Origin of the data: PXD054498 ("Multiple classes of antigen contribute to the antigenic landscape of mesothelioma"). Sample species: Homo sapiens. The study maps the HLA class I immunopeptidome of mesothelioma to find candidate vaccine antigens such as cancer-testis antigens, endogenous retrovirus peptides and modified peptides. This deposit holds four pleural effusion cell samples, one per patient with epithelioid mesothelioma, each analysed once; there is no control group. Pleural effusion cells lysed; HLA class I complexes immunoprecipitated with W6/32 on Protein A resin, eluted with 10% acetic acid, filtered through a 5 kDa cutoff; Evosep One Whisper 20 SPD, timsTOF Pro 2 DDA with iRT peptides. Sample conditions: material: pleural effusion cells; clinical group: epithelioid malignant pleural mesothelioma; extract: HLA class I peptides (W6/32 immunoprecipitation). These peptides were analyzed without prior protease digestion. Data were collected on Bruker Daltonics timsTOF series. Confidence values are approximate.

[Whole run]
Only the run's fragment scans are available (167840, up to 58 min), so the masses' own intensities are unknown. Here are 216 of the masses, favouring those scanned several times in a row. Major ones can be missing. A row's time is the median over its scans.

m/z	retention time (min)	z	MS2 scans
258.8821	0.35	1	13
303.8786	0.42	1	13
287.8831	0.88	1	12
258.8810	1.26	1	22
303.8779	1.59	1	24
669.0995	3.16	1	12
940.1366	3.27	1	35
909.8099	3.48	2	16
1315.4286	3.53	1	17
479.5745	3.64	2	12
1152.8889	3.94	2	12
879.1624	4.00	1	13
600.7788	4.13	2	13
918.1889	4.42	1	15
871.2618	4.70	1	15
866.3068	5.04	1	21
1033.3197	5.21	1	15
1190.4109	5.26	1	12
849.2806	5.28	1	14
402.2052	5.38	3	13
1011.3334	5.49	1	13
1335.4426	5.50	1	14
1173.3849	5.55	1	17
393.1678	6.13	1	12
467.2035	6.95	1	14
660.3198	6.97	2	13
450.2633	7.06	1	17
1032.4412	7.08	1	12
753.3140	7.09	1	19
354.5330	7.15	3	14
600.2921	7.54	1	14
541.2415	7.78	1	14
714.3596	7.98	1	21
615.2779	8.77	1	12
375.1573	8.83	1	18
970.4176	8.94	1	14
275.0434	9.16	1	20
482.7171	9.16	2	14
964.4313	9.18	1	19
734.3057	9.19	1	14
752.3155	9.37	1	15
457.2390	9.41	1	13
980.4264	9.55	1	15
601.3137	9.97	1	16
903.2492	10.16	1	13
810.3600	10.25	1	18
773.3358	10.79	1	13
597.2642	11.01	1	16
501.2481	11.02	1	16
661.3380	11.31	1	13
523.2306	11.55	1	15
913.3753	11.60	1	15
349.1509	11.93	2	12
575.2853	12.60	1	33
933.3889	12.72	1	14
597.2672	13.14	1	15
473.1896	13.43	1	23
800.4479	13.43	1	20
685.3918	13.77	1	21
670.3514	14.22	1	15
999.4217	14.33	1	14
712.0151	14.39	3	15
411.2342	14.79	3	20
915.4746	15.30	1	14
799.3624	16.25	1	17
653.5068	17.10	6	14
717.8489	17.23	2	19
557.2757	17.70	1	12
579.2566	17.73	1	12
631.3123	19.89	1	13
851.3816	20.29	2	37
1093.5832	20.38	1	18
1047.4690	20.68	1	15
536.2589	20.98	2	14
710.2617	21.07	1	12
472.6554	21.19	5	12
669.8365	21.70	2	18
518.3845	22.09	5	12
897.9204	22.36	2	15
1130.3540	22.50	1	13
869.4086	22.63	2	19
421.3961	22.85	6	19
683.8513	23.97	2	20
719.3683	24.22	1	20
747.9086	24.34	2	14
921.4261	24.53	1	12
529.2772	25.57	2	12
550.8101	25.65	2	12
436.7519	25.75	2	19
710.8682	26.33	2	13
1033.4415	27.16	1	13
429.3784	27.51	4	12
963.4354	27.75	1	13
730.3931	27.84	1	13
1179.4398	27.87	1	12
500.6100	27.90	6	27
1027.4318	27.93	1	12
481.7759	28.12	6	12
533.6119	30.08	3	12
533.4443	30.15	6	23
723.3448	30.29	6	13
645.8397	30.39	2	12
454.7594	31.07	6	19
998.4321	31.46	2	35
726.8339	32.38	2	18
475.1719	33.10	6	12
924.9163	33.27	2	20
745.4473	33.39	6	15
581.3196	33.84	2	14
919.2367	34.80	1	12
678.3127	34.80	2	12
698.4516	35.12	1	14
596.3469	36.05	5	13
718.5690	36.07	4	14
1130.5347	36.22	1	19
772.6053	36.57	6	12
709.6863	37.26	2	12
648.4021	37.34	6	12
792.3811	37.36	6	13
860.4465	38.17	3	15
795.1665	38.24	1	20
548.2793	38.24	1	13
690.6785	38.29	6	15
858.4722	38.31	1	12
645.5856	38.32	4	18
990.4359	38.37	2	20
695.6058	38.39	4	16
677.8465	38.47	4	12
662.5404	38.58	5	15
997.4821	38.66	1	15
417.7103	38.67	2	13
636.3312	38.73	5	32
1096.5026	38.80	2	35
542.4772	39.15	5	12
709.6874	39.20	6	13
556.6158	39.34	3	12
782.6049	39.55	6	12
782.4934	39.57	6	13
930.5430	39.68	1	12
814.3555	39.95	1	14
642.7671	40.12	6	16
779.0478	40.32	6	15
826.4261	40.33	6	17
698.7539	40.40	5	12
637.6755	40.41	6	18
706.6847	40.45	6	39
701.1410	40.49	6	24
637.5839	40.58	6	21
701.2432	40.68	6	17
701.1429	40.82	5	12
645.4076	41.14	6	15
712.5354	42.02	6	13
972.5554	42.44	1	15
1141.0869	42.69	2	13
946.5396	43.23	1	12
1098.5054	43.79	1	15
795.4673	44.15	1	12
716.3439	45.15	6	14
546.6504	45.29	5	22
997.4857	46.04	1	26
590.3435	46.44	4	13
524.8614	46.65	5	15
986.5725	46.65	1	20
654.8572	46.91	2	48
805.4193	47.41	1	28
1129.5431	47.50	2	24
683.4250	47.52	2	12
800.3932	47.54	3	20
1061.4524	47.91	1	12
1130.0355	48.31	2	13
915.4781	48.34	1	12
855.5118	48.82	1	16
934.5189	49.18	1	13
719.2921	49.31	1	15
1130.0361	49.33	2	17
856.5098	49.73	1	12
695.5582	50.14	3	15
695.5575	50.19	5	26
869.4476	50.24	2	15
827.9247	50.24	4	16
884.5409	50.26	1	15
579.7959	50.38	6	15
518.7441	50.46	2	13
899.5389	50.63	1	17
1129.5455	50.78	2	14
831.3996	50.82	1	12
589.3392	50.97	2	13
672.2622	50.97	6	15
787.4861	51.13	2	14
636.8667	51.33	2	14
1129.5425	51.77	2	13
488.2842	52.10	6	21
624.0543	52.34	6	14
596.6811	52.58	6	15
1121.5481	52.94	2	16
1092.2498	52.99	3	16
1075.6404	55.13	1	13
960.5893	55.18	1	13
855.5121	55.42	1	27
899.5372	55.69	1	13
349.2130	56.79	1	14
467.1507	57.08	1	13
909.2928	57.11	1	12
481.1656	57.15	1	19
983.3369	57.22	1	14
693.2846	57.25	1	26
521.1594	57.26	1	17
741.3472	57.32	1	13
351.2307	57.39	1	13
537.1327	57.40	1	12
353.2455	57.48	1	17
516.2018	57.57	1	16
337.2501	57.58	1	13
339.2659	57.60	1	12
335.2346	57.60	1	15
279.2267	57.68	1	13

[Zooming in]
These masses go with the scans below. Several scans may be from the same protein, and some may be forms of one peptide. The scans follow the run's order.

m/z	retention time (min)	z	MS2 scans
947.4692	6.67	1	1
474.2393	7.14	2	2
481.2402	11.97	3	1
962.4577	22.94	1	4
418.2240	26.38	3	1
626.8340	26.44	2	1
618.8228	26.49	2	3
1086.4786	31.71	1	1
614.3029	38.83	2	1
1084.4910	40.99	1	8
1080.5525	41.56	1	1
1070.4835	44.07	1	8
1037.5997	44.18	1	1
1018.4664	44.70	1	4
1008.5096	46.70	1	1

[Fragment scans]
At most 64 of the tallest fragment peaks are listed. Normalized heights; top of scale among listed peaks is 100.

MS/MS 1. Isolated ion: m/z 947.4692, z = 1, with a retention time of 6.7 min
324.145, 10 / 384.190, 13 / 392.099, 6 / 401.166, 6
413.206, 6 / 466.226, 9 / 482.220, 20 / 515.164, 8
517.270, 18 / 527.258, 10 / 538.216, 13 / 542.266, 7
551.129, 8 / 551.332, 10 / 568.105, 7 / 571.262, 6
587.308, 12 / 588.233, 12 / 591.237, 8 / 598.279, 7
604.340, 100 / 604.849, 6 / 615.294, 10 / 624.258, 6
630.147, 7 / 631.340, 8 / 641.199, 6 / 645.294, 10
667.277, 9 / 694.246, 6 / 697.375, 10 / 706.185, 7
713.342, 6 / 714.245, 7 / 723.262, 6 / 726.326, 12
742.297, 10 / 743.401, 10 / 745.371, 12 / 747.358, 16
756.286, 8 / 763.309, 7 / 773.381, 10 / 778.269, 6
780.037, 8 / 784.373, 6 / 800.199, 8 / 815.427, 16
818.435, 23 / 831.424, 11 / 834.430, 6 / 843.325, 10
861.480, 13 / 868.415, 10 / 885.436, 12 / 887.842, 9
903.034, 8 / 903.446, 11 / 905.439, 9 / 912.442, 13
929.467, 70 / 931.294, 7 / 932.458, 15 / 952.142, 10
Assigned peaks:
* 604.340 = y6
* 818.435 = y8
* 401.166 = b4
* 587.308 = y6-NH3
* 482.220 = b5-H2O
* 929.467 = prec-H2O
Call: EVDGVATTR (99%)
Source protein: Receptor-type tyrosine-protein phosphatase F (PTPRF, P10586)

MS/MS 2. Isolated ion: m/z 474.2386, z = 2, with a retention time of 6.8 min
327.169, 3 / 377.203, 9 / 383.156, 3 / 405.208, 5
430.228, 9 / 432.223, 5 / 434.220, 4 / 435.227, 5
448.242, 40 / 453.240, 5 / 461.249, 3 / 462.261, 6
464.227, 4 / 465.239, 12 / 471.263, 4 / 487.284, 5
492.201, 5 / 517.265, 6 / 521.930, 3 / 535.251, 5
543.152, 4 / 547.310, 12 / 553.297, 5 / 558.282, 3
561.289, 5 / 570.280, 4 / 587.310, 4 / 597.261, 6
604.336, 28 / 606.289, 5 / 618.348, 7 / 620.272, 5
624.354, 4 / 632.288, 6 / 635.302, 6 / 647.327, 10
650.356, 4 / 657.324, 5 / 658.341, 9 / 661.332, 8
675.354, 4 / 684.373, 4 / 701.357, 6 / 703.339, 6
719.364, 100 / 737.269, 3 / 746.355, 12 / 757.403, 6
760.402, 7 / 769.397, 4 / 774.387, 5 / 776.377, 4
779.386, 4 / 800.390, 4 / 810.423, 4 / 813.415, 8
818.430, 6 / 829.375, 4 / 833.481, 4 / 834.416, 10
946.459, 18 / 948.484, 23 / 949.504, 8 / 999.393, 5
Assigned peaks:
* 377.203 = y3
* 448.242 = y4
* 547.310 = y5
* 604.336 = y6
* 719.364 = y7
* 818.430 = y8
* 430.228 = y4-H2O
* 587.310 = y6-NH3
* 701.357 = y7-H2O
* 800.390 = y8-H2O
* 383.156 = b4-H2O
* 465.239 = prec-H2O^2+
Call: EVDGVATTR (99%)
Source protein: Receptor-type tyrosine-protein phosphatase F (PTPRF, P10586)

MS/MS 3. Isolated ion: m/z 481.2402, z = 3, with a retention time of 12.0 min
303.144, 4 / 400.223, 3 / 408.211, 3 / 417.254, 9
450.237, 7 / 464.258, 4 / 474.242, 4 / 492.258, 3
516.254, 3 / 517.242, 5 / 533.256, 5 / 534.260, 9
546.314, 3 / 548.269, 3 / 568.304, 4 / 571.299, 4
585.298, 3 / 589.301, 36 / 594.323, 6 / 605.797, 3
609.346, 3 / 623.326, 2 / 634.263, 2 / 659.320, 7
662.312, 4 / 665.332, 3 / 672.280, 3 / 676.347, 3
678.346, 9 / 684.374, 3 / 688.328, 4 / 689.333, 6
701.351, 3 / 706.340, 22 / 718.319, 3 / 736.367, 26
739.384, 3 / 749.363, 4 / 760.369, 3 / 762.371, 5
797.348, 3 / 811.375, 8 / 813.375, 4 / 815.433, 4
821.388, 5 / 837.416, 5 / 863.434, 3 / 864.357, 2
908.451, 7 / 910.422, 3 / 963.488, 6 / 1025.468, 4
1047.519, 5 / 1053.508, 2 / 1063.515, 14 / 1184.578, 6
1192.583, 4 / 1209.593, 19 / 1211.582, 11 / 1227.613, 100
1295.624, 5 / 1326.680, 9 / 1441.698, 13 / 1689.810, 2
Assigned peaks:
* 417.254 = y3
* 589.301 = y5
* 736.367 = y6
* 837.416 = y7
* 908.451 = y8
* 1227.613 = y10
* 1326.680 = y11
* 534.260 = b4
* 706.340 = b6
* 1025.468 = b9
* 400.223 = y3-NH3
* 1047.519 = y9-NH3
* 1209.593 = y10-H2O
* 605.797 = y10-NH3^2+
* 516.254 = b4-H2O
* 517.242 = b4-NH3
* 688.328 = b6-H2O
* 678.346 = a6
* 1441.698 = prec
* 492.258 = internal YRAT
Call: DVYRATFGDNKR (99%)
Source protein: Prolyl endopeptidase-like (PREPL, Q4J6C6)

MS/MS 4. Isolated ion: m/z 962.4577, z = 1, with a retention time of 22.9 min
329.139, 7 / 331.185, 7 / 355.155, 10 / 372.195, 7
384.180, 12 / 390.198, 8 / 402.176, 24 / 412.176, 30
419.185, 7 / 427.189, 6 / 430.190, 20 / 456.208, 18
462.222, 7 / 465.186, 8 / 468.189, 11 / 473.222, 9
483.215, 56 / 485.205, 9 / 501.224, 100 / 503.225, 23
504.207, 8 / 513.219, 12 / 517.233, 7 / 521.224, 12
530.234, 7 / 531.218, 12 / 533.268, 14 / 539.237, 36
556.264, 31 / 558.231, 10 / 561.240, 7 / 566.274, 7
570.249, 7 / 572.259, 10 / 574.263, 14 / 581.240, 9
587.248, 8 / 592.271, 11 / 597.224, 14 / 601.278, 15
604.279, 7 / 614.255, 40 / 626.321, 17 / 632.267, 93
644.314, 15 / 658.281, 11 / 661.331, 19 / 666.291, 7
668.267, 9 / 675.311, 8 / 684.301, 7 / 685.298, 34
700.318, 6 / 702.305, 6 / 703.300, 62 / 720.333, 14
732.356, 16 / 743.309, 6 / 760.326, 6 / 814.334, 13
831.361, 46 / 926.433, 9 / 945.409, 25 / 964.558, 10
Assigned peaks:
* 331.185 = y3
* 462.222 = y4
* 533.268 = y5
* 661.331 = y6
* 732.356 = y7
* 430.190 = b4
* 501.224 = b5
* 632.267 = b6
* 703.300 = b7
* 831.361 = b8
* 644.314 = y6-NH3
* 412.176 = b4-H2O
* 483.215 = b5-H2O
* 614.255 = b6-H2O
* 685.298 = b7-H2O
* 814.334 = b8-NH3
* 675.311 = a7
* 945.409 = prec-NH3
* 402.176 = internal AQAM
Call: ETAQAMAQL (99%)
Source protein: Exostosin-2 (EXT2, Q93063)

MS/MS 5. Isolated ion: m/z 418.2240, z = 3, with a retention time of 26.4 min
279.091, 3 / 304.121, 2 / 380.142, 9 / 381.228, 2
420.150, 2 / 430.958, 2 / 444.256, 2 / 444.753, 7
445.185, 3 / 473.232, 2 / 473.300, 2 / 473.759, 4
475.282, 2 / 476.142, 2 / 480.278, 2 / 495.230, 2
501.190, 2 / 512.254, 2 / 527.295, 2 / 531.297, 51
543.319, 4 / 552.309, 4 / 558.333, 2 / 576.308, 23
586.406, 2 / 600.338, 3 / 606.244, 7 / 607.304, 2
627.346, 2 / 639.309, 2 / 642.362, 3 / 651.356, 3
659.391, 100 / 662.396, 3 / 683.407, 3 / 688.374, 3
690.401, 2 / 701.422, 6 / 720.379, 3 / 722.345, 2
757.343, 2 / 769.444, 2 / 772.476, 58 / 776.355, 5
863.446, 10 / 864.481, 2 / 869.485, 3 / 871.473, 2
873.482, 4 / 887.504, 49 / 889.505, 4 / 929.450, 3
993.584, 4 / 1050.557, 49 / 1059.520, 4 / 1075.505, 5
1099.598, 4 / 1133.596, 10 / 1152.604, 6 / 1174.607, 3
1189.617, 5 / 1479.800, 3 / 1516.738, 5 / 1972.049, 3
Assigned peaks:
* 531.297 = y4
* 659.391 = y5
* 772.476 = y6
* 887.504 = y7
* 444.256 = y7^2+
* 1050.557 = y8
* 576.308 = y9^2+
* 642.362 = y5-NH3
* 869.485 = y7-H2O
* 1133.596 = y9-H2O
* 279.091 = internal YD
* 380.142 = internal TYD
Call: TTYDIKVRAW (99%)
Source protein: Receptor-type tyrosine-protein phosphatase F (PTPRF, P10586)

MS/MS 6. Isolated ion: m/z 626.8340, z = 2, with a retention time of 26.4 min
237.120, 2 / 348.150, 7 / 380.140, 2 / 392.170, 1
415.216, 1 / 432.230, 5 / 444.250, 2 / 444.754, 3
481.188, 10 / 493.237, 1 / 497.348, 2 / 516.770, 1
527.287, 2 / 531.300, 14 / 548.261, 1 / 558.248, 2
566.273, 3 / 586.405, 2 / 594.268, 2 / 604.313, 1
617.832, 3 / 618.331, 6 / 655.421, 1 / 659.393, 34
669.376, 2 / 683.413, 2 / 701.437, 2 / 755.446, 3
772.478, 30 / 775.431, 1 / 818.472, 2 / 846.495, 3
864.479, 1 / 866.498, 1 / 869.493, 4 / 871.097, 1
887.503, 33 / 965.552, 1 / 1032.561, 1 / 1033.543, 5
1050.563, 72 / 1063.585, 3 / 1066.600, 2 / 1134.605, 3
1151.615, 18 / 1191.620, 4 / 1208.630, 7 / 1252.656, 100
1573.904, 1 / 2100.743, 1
Same neutral mass as scan 5, at another charge and at about the same time. The peaks in common include that scan's y4, y5, y6, y7, y7^2+ and y8.
Assigned peaks:
* 432.230 = y3
* 531.300 = y4
* 659.393 = y5
* 772.478 = y6
* 887.503 = y7
* 444.250 = y7^2+
* 1050.563 = y8
* 1151.615 = y9
* 481.188 = b4
* 594.268 = b5
* 755.446 = y6-NH3
* 869.493 = y7-H2O
* 1032.561 = y8-H2O
* 1033.543 = y8-NH3
* 348.150 = b3-H2O
* 566.273 = a5
* 617.832 = prec-H2O^2+
* 1252.656 = prec
* 380.140 = internal TYD
* 497.348 = internal IKVR
Call: TTYDIKVRAW (99%)
Source protein: Receptor-type tyrosine-protein phosphatase F (PTPRF, P10586)

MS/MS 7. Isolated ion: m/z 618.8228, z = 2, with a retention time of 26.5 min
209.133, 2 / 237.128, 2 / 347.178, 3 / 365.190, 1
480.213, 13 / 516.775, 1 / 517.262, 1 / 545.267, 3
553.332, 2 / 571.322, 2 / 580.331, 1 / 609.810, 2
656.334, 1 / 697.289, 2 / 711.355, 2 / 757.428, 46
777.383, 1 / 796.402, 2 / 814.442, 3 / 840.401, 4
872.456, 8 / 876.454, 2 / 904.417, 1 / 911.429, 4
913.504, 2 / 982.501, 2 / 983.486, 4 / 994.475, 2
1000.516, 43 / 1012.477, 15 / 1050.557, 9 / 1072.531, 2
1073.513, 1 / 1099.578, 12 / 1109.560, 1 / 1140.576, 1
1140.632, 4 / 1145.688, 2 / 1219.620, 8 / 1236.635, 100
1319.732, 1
Assigned peaks:
* 757.428 = y6
* 872.456 = y7
* 1000.516 = y8
* 1099.578 = y9
* 237.128 = b2
* 365.190 = b3
* 480.213 = b4
* 777.383 = b7
* 876.454 = b8
* 516.775 = b9^2+
* 982.501 = y8-H2O
* 983.486 = y8-NH3
* 347.178 = b3-H2O
* 209.133 = a2
* 609.810 = prec-H2O^2+
* 1236.635 = prec
* 553.332 = internal PSLVR
Call: HVQDPSLVRW (99%)
Source protein: Receptor-type tyrosine-protein phosphatase F (PTPRF, P10586)

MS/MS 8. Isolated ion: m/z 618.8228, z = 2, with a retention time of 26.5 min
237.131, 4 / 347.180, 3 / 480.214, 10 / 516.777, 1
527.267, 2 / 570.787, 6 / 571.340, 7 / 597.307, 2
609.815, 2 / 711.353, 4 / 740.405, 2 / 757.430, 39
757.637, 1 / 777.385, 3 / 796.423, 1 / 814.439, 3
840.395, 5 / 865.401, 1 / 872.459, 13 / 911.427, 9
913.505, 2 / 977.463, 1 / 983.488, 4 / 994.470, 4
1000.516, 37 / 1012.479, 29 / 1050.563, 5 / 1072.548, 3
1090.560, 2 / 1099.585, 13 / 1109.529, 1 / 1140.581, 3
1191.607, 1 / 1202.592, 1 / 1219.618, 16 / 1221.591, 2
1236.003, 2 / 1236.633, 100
Same precursor as scan 7 and at about the same time. Shared peaks include scan 7's b2, b4, b7, b9^2+, y6, y7, y8 and y9.
Assigned peaks:
* 757.430 = y6
* 872.459 = y7
* 1000.516 = y8
* 1099.585 = y9
* 237.131 = b2
* 480.214 = b4
* 777.385 = b7
* 516.777 = b9^2+
* 740.405 = y6-NH3
* 983.488 = y8-NH3
* 347.180 = b3-H2O
* 609.815 = prec-H2O^2+
* 1236.633 = prec
Call: HVQDPSLVRW (99%)
Source protein: Receptor-type tyrosine-protein phosphatase F (PTPRF, P10586)

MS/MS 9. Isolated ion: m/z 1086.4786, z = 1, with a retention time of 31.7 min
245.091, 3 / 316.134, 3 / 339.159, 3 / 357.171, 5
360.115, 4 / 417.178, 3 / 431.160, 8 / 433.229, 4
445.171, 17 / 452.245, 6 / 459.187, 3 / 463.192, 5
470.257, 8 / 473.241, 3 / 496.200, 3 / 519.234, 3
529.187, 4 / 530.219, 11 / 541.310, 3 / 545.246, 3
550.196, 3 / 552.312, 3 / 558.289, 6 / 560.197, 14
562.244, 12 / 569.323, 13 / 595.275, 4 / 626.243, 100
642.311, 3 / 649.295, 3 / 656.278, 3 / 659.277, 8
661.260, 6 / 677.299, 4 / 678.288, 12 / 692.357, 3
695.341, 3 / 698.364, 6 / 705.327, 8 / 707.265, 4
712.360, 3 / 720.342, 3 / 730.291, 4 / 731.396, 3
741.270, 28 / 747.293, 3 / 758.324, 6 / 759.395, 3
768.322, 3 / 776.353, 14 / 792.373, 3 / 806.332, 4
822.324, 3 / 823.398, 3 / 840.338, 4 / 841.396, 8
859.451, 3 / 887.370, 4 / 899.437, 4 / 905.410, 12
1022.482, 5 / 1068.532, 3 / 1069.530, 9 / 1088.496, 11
Assigned peaks:
* 529.187 = y4
* 626.243 = y5
* 741.270 = y6
* 840.338 = y7
* 558.289 = b5
* 705.327 = b6
* 776.353 = b7
* 905.410 = b8
* 562.244 = y5-CH4SO
* 822.324 = y7-H2O
* 712.360 = b7-CH4SO
* 841.396 = b8-CH4SO
* 887.370 = b8-H2O
* 1022.482 = prec-CH4SO
* 245.091 = internal PM[Oxidation]
* 316.134 = internal PM[Oxidation]A
* 360.115 = internal DPM[Oxidation]
* 431.160 = internal DPM[Oxidation]A
* 445.171 = internal PM[Oxidation]AE
* 459.187 = internal VDPM[Oxidation]
Call: FVVDPM[Oxidation]AEY (99%)
Source protein: Receptor-type tyrosine-protein phosphatase F (PTPRF, P10586) (or a close relative)

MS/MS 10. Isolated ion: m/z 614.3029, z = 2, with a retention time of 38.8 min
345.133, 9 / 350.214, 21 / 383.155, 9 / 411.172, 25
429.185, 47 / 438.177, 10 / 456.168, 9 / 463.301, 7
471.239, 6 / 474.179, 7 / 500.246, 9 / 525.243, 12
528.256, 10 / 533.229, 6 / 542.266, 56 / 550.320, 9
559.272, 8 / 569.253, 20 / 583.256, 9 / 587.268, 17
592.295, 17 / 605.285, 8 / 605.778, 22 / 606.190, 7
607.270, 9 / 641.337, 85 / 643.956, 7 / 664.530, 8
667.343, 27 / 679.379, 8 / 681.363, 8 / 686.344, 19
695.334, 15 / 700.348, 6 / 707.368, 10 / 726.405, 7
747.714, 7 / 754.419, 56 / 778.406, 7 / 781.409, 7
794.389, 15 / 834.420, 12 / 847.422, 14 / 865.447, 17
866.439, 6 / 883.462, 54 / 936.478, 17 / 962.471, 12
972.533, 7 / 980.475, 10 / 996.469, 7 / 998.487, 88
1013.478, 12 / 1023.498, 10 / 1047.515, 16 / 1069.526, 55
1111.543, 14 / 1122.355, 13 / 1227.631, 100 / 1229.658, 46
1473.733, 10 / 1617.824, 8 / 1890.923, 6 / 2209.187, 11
Assigned peaks:
* 429.185 = y3
* 542.266 = y4
* 641.337 = y5
* 754.419 = y6
* 883.462 = y7
* 998.487 = y8
* 1069.526 = y9
* 345.133 = b4
* 474.179 = b5
* 587.268 = b6
* 936.478 = b9
* 1023.498 = b10
* 411.172 = y3-H2O
* 865.447 = y7-H2O
* 980.475 = y8-H2O
* 456.168 = b5-H2O
* 569.253 = b6-H2O
* 781.409 = b8-H2O
* 559.272 = a6
* 605.285 = prec-H2O^2+
* 605.778 = prec-NH3^2+
* 350.214 = internal VLH
* 463.301 = internal LVLH
* 866.439 = y7-H2O iso1
Call: GTADELVLHSW (99%)
Source protein: Lysophospholipase-like protein 1 (LYPLAL1, Q5VWZ2)

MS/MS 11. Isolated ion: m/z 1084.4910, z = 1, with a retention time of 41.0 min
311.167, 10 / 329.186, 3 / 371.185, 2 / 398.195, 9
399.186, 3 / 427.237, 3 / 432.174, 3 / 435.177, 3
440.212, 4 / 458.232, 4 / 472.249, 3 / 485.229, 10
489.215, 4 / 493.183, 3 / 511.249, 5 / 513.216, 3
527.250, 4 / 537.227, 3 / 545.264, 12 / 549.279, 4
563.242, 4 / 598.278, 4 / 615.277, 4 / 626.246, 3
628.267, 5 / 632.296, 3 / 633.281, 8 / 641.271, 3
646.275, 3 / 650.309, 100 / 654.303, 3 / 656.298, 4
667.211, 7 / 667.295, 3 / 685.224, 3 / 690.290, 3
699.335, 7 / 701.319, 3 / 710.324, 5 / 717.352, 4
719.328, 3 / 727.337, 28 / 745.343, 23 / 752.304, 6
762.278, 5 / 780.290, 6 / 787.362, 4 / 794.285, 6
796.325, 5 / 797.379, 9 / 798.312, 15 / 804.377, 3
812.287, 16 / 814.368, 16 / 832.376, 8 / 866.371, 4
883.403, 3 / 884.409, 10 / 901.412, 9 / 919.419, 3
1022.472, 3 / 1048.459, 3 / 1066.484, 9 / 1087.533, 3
Assigned peaks:
* 650.309 = y6
* 797.379 = y7
* 884.409 = y8
* 435.177 = b4
* 646.275 = b6
* 745.343 = b7
* 832.376 = b8
* 919.419 = b9
* 632.296 = y6-H2O
* 633.281 = y6-NH3
* 628.267 = b6-H2O
* 727.337 = b7-H2O
* 814.368 = b8-H2O
* 901.412 = b9-H2O
* 717.352 = a7
* 804.377 = a8
* 1066.484 = prec-H2O
* 311.167 = internal PNV
* 398.195 = internal PNVS
* 458.232 = internal FPNV
* 485.229 = internal PNVSS
Call: EASFPNVSSF (99%)
Source protein: Prolyl endopeptidase-like (PREPL, Q4J6C6)

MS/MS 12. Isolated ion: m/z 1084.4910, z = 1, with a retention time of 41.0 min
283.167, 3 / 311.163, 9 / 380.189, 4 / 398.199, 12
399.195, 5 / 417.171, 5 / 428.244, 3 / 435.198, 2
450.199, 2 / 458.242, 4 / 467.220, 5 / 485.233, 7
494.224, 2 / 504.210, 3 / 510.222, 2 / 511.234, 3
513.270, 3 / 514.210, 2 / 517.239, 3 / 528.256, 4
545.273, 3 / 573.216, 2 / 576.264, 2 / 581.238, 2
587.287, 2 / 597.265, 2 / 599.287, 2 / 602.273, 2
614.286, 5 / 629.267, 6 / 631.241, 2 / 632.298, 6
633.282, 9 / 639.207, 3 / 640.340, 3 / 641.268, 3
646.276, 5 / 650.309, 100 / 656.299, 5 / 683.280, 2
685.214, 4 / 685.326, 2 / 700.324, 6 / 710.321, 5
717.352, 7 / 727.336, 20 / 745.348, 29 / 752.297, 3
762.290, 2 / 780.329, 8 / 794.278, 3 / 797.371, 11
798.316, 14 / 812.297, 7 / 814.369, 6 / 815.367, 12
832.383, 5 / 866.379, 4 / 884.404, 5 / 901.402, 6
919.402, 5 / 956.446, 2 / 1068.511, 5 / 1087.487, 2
The same precursor as scan 11 and at about the same time. Recurring here: that scan's b6, b7, b8, b9, y6, y7 and y8.
Assigned peaks:
* 650.309 = y6
* 797.371 = y7
* 884.404 = y8
* 646.276 = b6
* 745.348 = b7
* 832.383 = b8
* 919.402 = b9
* 632.298 = y6-H2O
* 633.282 = y6-NH3
* 780.329 = y7-NH3
* 866.379 = y8-H2O
* 514.210 = b5-H2O
* 629.267 = b6-NH3
* 727.336 = b7-H2O
* 814.369 = b8-H2O
* 815.367 = b8-NH3
* 901.402 = b9-H2O
* 717.352 = a7
* 311.163 = internal PNV
* 398.199 = internal PNVS
* 458.242 = internal FPNV
* 485.233 = internal PNVSS
* 399.195 = internal PNVS iso1
Call: EASFPNVSSF (99%)
Source protein: Prolyl endopeptidase-like (PREPL, Q4J6C6)

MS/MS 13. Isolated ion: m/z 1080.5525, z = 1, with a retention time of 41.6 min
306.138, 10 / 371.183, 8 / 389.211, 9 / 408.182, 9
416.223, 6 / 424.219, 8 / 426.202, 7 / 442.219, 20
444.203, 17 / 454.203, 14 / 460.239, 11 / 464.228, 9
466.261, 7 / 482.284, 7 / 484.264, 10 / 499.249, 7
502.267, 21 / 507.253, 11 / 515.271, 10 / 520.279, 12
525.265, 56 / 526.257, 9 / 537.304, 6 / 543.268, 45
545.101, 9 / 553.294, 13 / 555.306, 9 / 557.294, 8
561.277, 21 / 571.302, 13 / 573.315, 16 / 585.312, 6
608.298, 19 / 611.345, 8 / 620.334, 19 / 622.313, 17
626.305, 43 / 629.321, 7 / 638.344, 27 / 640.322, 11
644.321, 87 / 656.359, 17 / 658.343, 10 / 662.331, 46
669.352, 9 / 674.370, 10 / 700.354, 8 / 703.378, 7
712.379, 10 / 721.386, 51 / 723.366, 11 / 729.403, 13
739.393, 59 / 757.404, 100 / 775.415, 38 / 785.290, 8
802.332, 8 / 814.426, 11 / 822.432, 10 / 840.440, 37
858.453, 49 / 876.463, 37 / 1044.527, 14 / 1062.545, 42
Assigned peaks:
* 306.138 = y2
* 520.279 = y4
* 561.277 = b6
* 662.331 = b7
* 775.415 = b8
* 876.463 = b9
* 502.267 = y4-H2O
* 444.203 = b5-H2O
* 543.268 = b6-H2O
* 644.321 = b7-H2O
* 757.404 = b8-H2O
* 858.453 = b9-H2O
* 1062.545 = prec-H2O
Call: TTATSVTLTW (90%)
Source protein: Receptor-type tyrosine-protein phosphatase F (PTPRF, P10586)

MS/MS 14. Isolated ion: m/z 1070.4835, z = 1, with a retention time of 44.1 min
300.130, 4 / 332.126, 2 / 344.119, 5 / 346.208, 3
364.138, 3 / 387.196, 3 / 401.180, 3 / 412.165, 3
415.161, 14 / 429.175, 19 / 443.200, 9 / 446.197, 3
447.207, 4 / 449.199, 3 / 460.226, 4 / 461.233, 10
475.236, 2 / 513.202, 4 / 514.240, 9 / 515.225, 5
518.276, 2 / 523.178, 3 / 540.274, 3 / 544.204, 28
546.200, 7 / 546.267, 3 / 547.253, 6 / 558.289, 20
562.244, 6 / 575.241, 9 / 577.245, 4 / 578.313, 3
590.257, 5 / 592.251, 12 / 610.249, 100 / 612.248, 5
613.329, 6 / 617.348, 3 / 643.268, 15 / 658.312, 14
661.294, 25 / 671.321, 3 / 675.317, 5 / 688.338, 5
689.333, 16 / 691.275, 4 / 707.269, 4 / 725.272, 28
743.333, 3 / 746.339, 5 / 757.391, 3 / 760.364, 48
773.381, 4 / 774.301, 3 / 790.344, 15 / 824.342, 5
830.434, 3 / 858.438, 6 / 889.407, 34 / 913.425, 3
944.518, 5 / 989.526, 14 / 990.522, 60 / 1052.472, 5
Against scan 9, the neutral mass is about 16.00 Da lighter. Shared peaks include that scan's b5. Moved by the same mass: scan 9's b6 to 689.333, b7 to 760.364, b8 to 889.407, y4 to 513.202, y5 to 610.249.
Assigned peaks:
* 513.202 = y4
* 610.249 = y5
* 725.272 = y6
* 824.342 = y7
* 346.208 = b3
* 461.233 = b4
* 558.289 = b5
* 689.333 = b6
* 760.364 = b7
* 889.407 = b8
* 592.251 = y5-H2O
* 707.269 = y6-H2O
* 540.274 = b5-H2O
* 671.321 = b6-H2O
* 1052.472 = prec-H2O
* 300.130 = internal PMA
* 332.126 = internal MAE
* 344.119 = internal DPM
* 415.161 = internal DPMA
* 429.175 = internal PMAE
Call: FVVDPMAEY (99%)
Source protein: Receptor-type tyrosine-protein phosphatase F (PTPRF, P10586) (or a close relative)

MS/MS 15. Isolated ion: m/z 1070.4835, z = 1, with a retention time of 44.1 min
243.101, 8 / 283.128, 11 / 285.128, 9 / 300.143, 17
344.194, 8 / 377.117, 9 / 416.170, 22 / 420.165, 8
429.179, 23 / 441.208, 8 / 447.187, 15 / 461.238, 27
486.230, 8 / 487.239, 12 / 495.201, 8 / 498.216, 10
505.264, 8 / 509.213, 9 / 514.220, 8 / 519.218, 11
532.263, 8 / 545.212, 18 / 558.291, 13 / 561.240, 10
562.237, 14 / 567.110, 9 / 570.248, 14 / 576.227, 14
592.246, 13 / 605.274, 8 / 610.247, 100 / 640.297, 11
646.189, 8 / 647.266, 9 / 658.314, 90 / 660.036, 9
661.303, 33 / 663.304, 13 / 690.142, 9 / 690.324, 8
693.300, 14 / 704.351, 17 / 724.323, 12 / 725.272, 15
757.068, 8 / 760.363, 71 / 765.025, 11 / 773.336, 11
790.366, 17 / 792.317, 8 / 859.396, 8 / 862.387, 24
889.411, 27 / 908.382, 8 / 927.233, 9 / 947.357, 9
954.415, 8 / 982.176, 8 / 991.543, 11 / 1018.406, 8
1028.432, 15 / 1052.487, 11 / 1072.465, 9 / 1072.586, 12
Same precursor as scan 14 and at about the same time. The peaks in common include scan 14's b4, b5, b7, b8, y5 and y6.
Assigned peaks:
* 610.247 = y5
* 725.272 = y6
* 461.238 = b4
* 558.291 = b5
* 760.363 = b7
* 889.411 = b8
* 495.201 = y4-H2O
* 592.246 = y5-H2O
* 1052.487 = prec-H2O
* 429.179 = internal PMAE
Call: FVVDPMAEY (99%)
Source protein: Receptor-type tyrosine-protein phosphatase F (PTPRF, P10586) (or a close relative)

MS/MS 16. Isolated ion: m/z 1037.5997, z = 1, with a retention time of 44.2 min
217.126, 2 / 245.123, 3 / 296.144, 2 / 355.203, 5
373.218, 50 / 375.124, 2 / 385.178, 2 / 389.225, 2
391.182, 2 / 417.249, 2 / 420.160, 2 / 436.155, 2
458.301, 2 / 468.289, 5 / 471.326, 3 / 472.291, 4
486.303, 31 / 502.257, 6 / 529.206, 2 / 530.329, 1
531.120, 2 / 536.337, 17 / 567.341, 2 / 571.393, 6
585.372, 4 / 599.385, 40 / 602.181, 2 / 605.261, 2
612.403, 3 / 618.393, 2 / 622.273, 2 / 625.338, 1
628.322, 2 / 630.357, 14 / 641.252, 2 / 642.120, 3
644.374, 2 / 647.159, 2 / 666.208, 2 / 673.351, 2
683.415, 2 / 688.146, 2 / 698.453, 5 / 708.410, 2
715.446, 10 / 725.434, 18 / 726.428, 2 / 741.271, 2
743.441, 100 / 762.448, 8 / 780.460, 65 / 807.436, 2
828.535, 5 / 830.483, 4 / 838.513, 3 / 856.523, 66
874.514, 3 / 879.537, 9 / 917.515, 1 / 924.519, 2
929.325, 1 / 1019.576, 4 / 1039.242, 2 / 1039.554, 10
Assigned peaks:
* 536.337 = y4
* 683.415 = y5
* 780.460 = y6
* 879.537 = y7
* 355.203 = b4
* 502.257 = b5
* 630.357 = b6
* 743.441 = b7
* 856.523 = b8
* 725.434 = b7-H2O
* 726.428 = b7-NH3
* 838.513 = b8-H2O
* 715.446 = a7
* 828.535 = a8
* 1019.576 = prec-H2O
* 245.123 = internal PF
* 373.218 = internal PFK
* 472.291 = internal VPFK
* 486.303 = internal PFKI
* 599.385 = internal PFKIL
Call: SAVPFKILY (99%)
Source protein: Receptor-type tyrosine-protein phosphatase F (PTPRF, P10586)

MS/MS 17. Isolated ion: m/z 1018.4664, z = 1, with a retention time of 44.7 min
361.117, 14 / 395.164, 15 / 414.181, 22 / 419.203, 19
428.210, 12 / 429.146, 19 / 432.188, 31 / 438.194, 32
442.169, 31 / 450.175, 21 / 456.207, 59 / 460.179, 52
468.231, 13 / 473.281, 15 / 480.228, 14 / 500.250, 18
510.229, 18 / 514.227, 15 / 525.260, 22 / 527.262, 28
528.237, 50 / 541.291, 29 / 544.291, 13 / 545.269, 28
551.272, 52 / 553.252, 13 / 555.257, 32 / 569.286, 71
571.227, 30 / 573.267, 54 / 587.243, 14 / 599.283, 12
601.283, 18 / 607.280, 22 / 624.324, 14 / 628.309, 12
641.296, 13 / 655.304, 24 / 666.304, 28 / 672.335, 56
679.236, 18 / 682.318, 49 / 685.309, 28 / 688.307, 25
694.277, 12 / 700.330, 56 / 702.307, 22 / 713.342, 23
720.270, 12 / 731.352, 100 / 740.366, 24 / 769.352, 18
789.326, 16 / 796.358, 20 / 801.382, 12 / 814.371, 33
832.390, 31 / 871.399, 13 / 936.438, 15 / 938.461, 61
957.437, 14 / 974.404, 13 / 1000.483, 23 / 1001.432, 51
Assigned peaks:
* 450.175 = y3
* 731.352 = y6
* 832.390 = y7
* 456.207 = b5
* 569.286 = b6
* 700.330 = b7
* 814.371 = b8
* 438.194 = b5-H2O
* 551.272 = b6-H2O
* 682.318 = b7-H2O
* 796.358 = b8-H2O
* 428.210 = a5
* 541.291 = a6
* 672.335 = a7
* 1001.432 = prec-NH3
* 527.262 = internal PAIMN
Call: ADTPAIMNW (99%)
Source protein: Prolyl endopeptidase-like (PREPL, Q4J6C6)

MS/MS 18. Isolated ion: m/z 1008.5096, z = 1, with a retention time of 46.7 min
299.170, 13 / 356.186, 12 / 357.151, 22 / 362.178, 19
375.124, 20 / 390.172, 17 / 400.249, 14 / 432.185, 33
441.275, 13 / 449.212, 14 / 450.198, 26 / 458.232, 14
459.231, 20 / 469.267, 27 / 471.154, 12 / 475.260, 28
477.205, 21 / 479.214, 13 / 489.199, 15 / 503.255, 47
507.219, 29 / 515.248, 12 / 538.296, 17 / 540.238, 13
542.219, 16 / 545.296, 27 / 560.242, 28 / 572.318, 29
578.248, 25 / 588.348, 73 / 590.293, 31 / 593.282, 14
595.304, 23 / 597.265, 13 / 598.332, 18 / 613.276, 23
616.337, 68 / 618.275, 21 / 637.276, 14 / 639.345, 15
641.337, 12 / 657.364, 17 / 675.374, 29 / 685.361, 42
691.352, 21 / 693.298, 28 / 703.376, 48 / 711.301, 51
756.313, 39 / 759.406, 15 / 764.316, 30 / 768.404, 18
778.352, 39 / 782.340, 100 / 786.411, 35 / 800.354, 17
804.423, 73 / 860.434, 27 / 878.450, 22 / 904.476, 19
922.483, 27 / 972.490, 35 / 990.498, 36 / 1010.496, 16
Assigned peaks:
* 540.238 = y4
* 597.265 = y5
* 711.301 = y7
* 782.340 = y8
* 469.267 = b6
* 616.337 = b7
* 703.376 = b8
* 804.423 = b9
* 693.298 = y7-H2O
* 764.316 = y8-H2O
* 598.332 = b7-H2O
* 685.361 = b8-H2O
* 786.411 = b9-H2O
* 441.275 = a6
* 588.348 = a7
* 675.374 = a8
* 990.498 = prec-H2O
* 299.170 = internal LAGG
Call: LLAGGGFSTW (99%)
Source protein: Exostosin-2 (EXT2, Q93063)

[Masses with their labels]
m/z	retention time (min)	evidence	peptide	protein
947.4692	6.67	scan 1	EVDGVATTR	PTPRF
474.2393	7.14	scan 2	EVDGVATTR	PTPRF
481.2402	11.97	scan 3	DVYRATFGDNKR	PREPL
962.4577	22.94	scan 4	ETAQAMAQL	EXT2
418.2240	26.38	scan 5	TTYDIKVRAW	PTPRF
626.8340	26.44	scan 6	TTYDIKVRAW	PTPRF
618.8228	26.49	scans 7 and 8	HVQDPSLVRW	PTPRF
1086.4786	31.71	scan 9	FVVDPM[Oxidation]AEY	PTPRF (or a close relative)
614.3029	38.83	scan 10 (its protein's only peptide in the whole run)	GTADELVLHSW	LYPLAL1 (rests on one peptide)
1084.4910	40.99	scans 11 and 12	EASFPNVSSF	PREPL
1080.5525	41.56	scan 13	TTATSVTLTW	PTPRF
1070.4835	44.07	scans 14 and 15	FVVDPMAEY	PTPRF (or a close relative)
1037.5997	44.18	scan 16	SAVPFKILY	PTPRF
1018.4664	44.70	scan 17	ADTPAIMNW	PREPL
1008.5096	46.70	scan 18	LLAGGGFSTW	EXT2

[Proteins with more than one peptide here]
- Scans 1, 2, 5, 6, 7, 8, 9, 13, 14, 15 and 16: 6 peptides of Receptor-type tyrosine-protein phosphatase F (PTPRF, P10586). These scans cover residues 330-339, 365-373, 982-991, 1040-1048, 1122-1131 and 1764-1772 of its 1907 residues. 1 of the peptides could also come from a close relative.
- Scans 3, 11, 12 and 17: 3 peptides of Prolyl endopeptidase-like (PREPL, Q4J6C6). These scans cover residues 196-205, 229-240 and 329-337 of its 727 residues.
- Scans 4 and 18: 2 peptides of Exostosin-2 (EXT2, Q93063). These scans cover residues 169-177 and 211-220 of its 718 residues.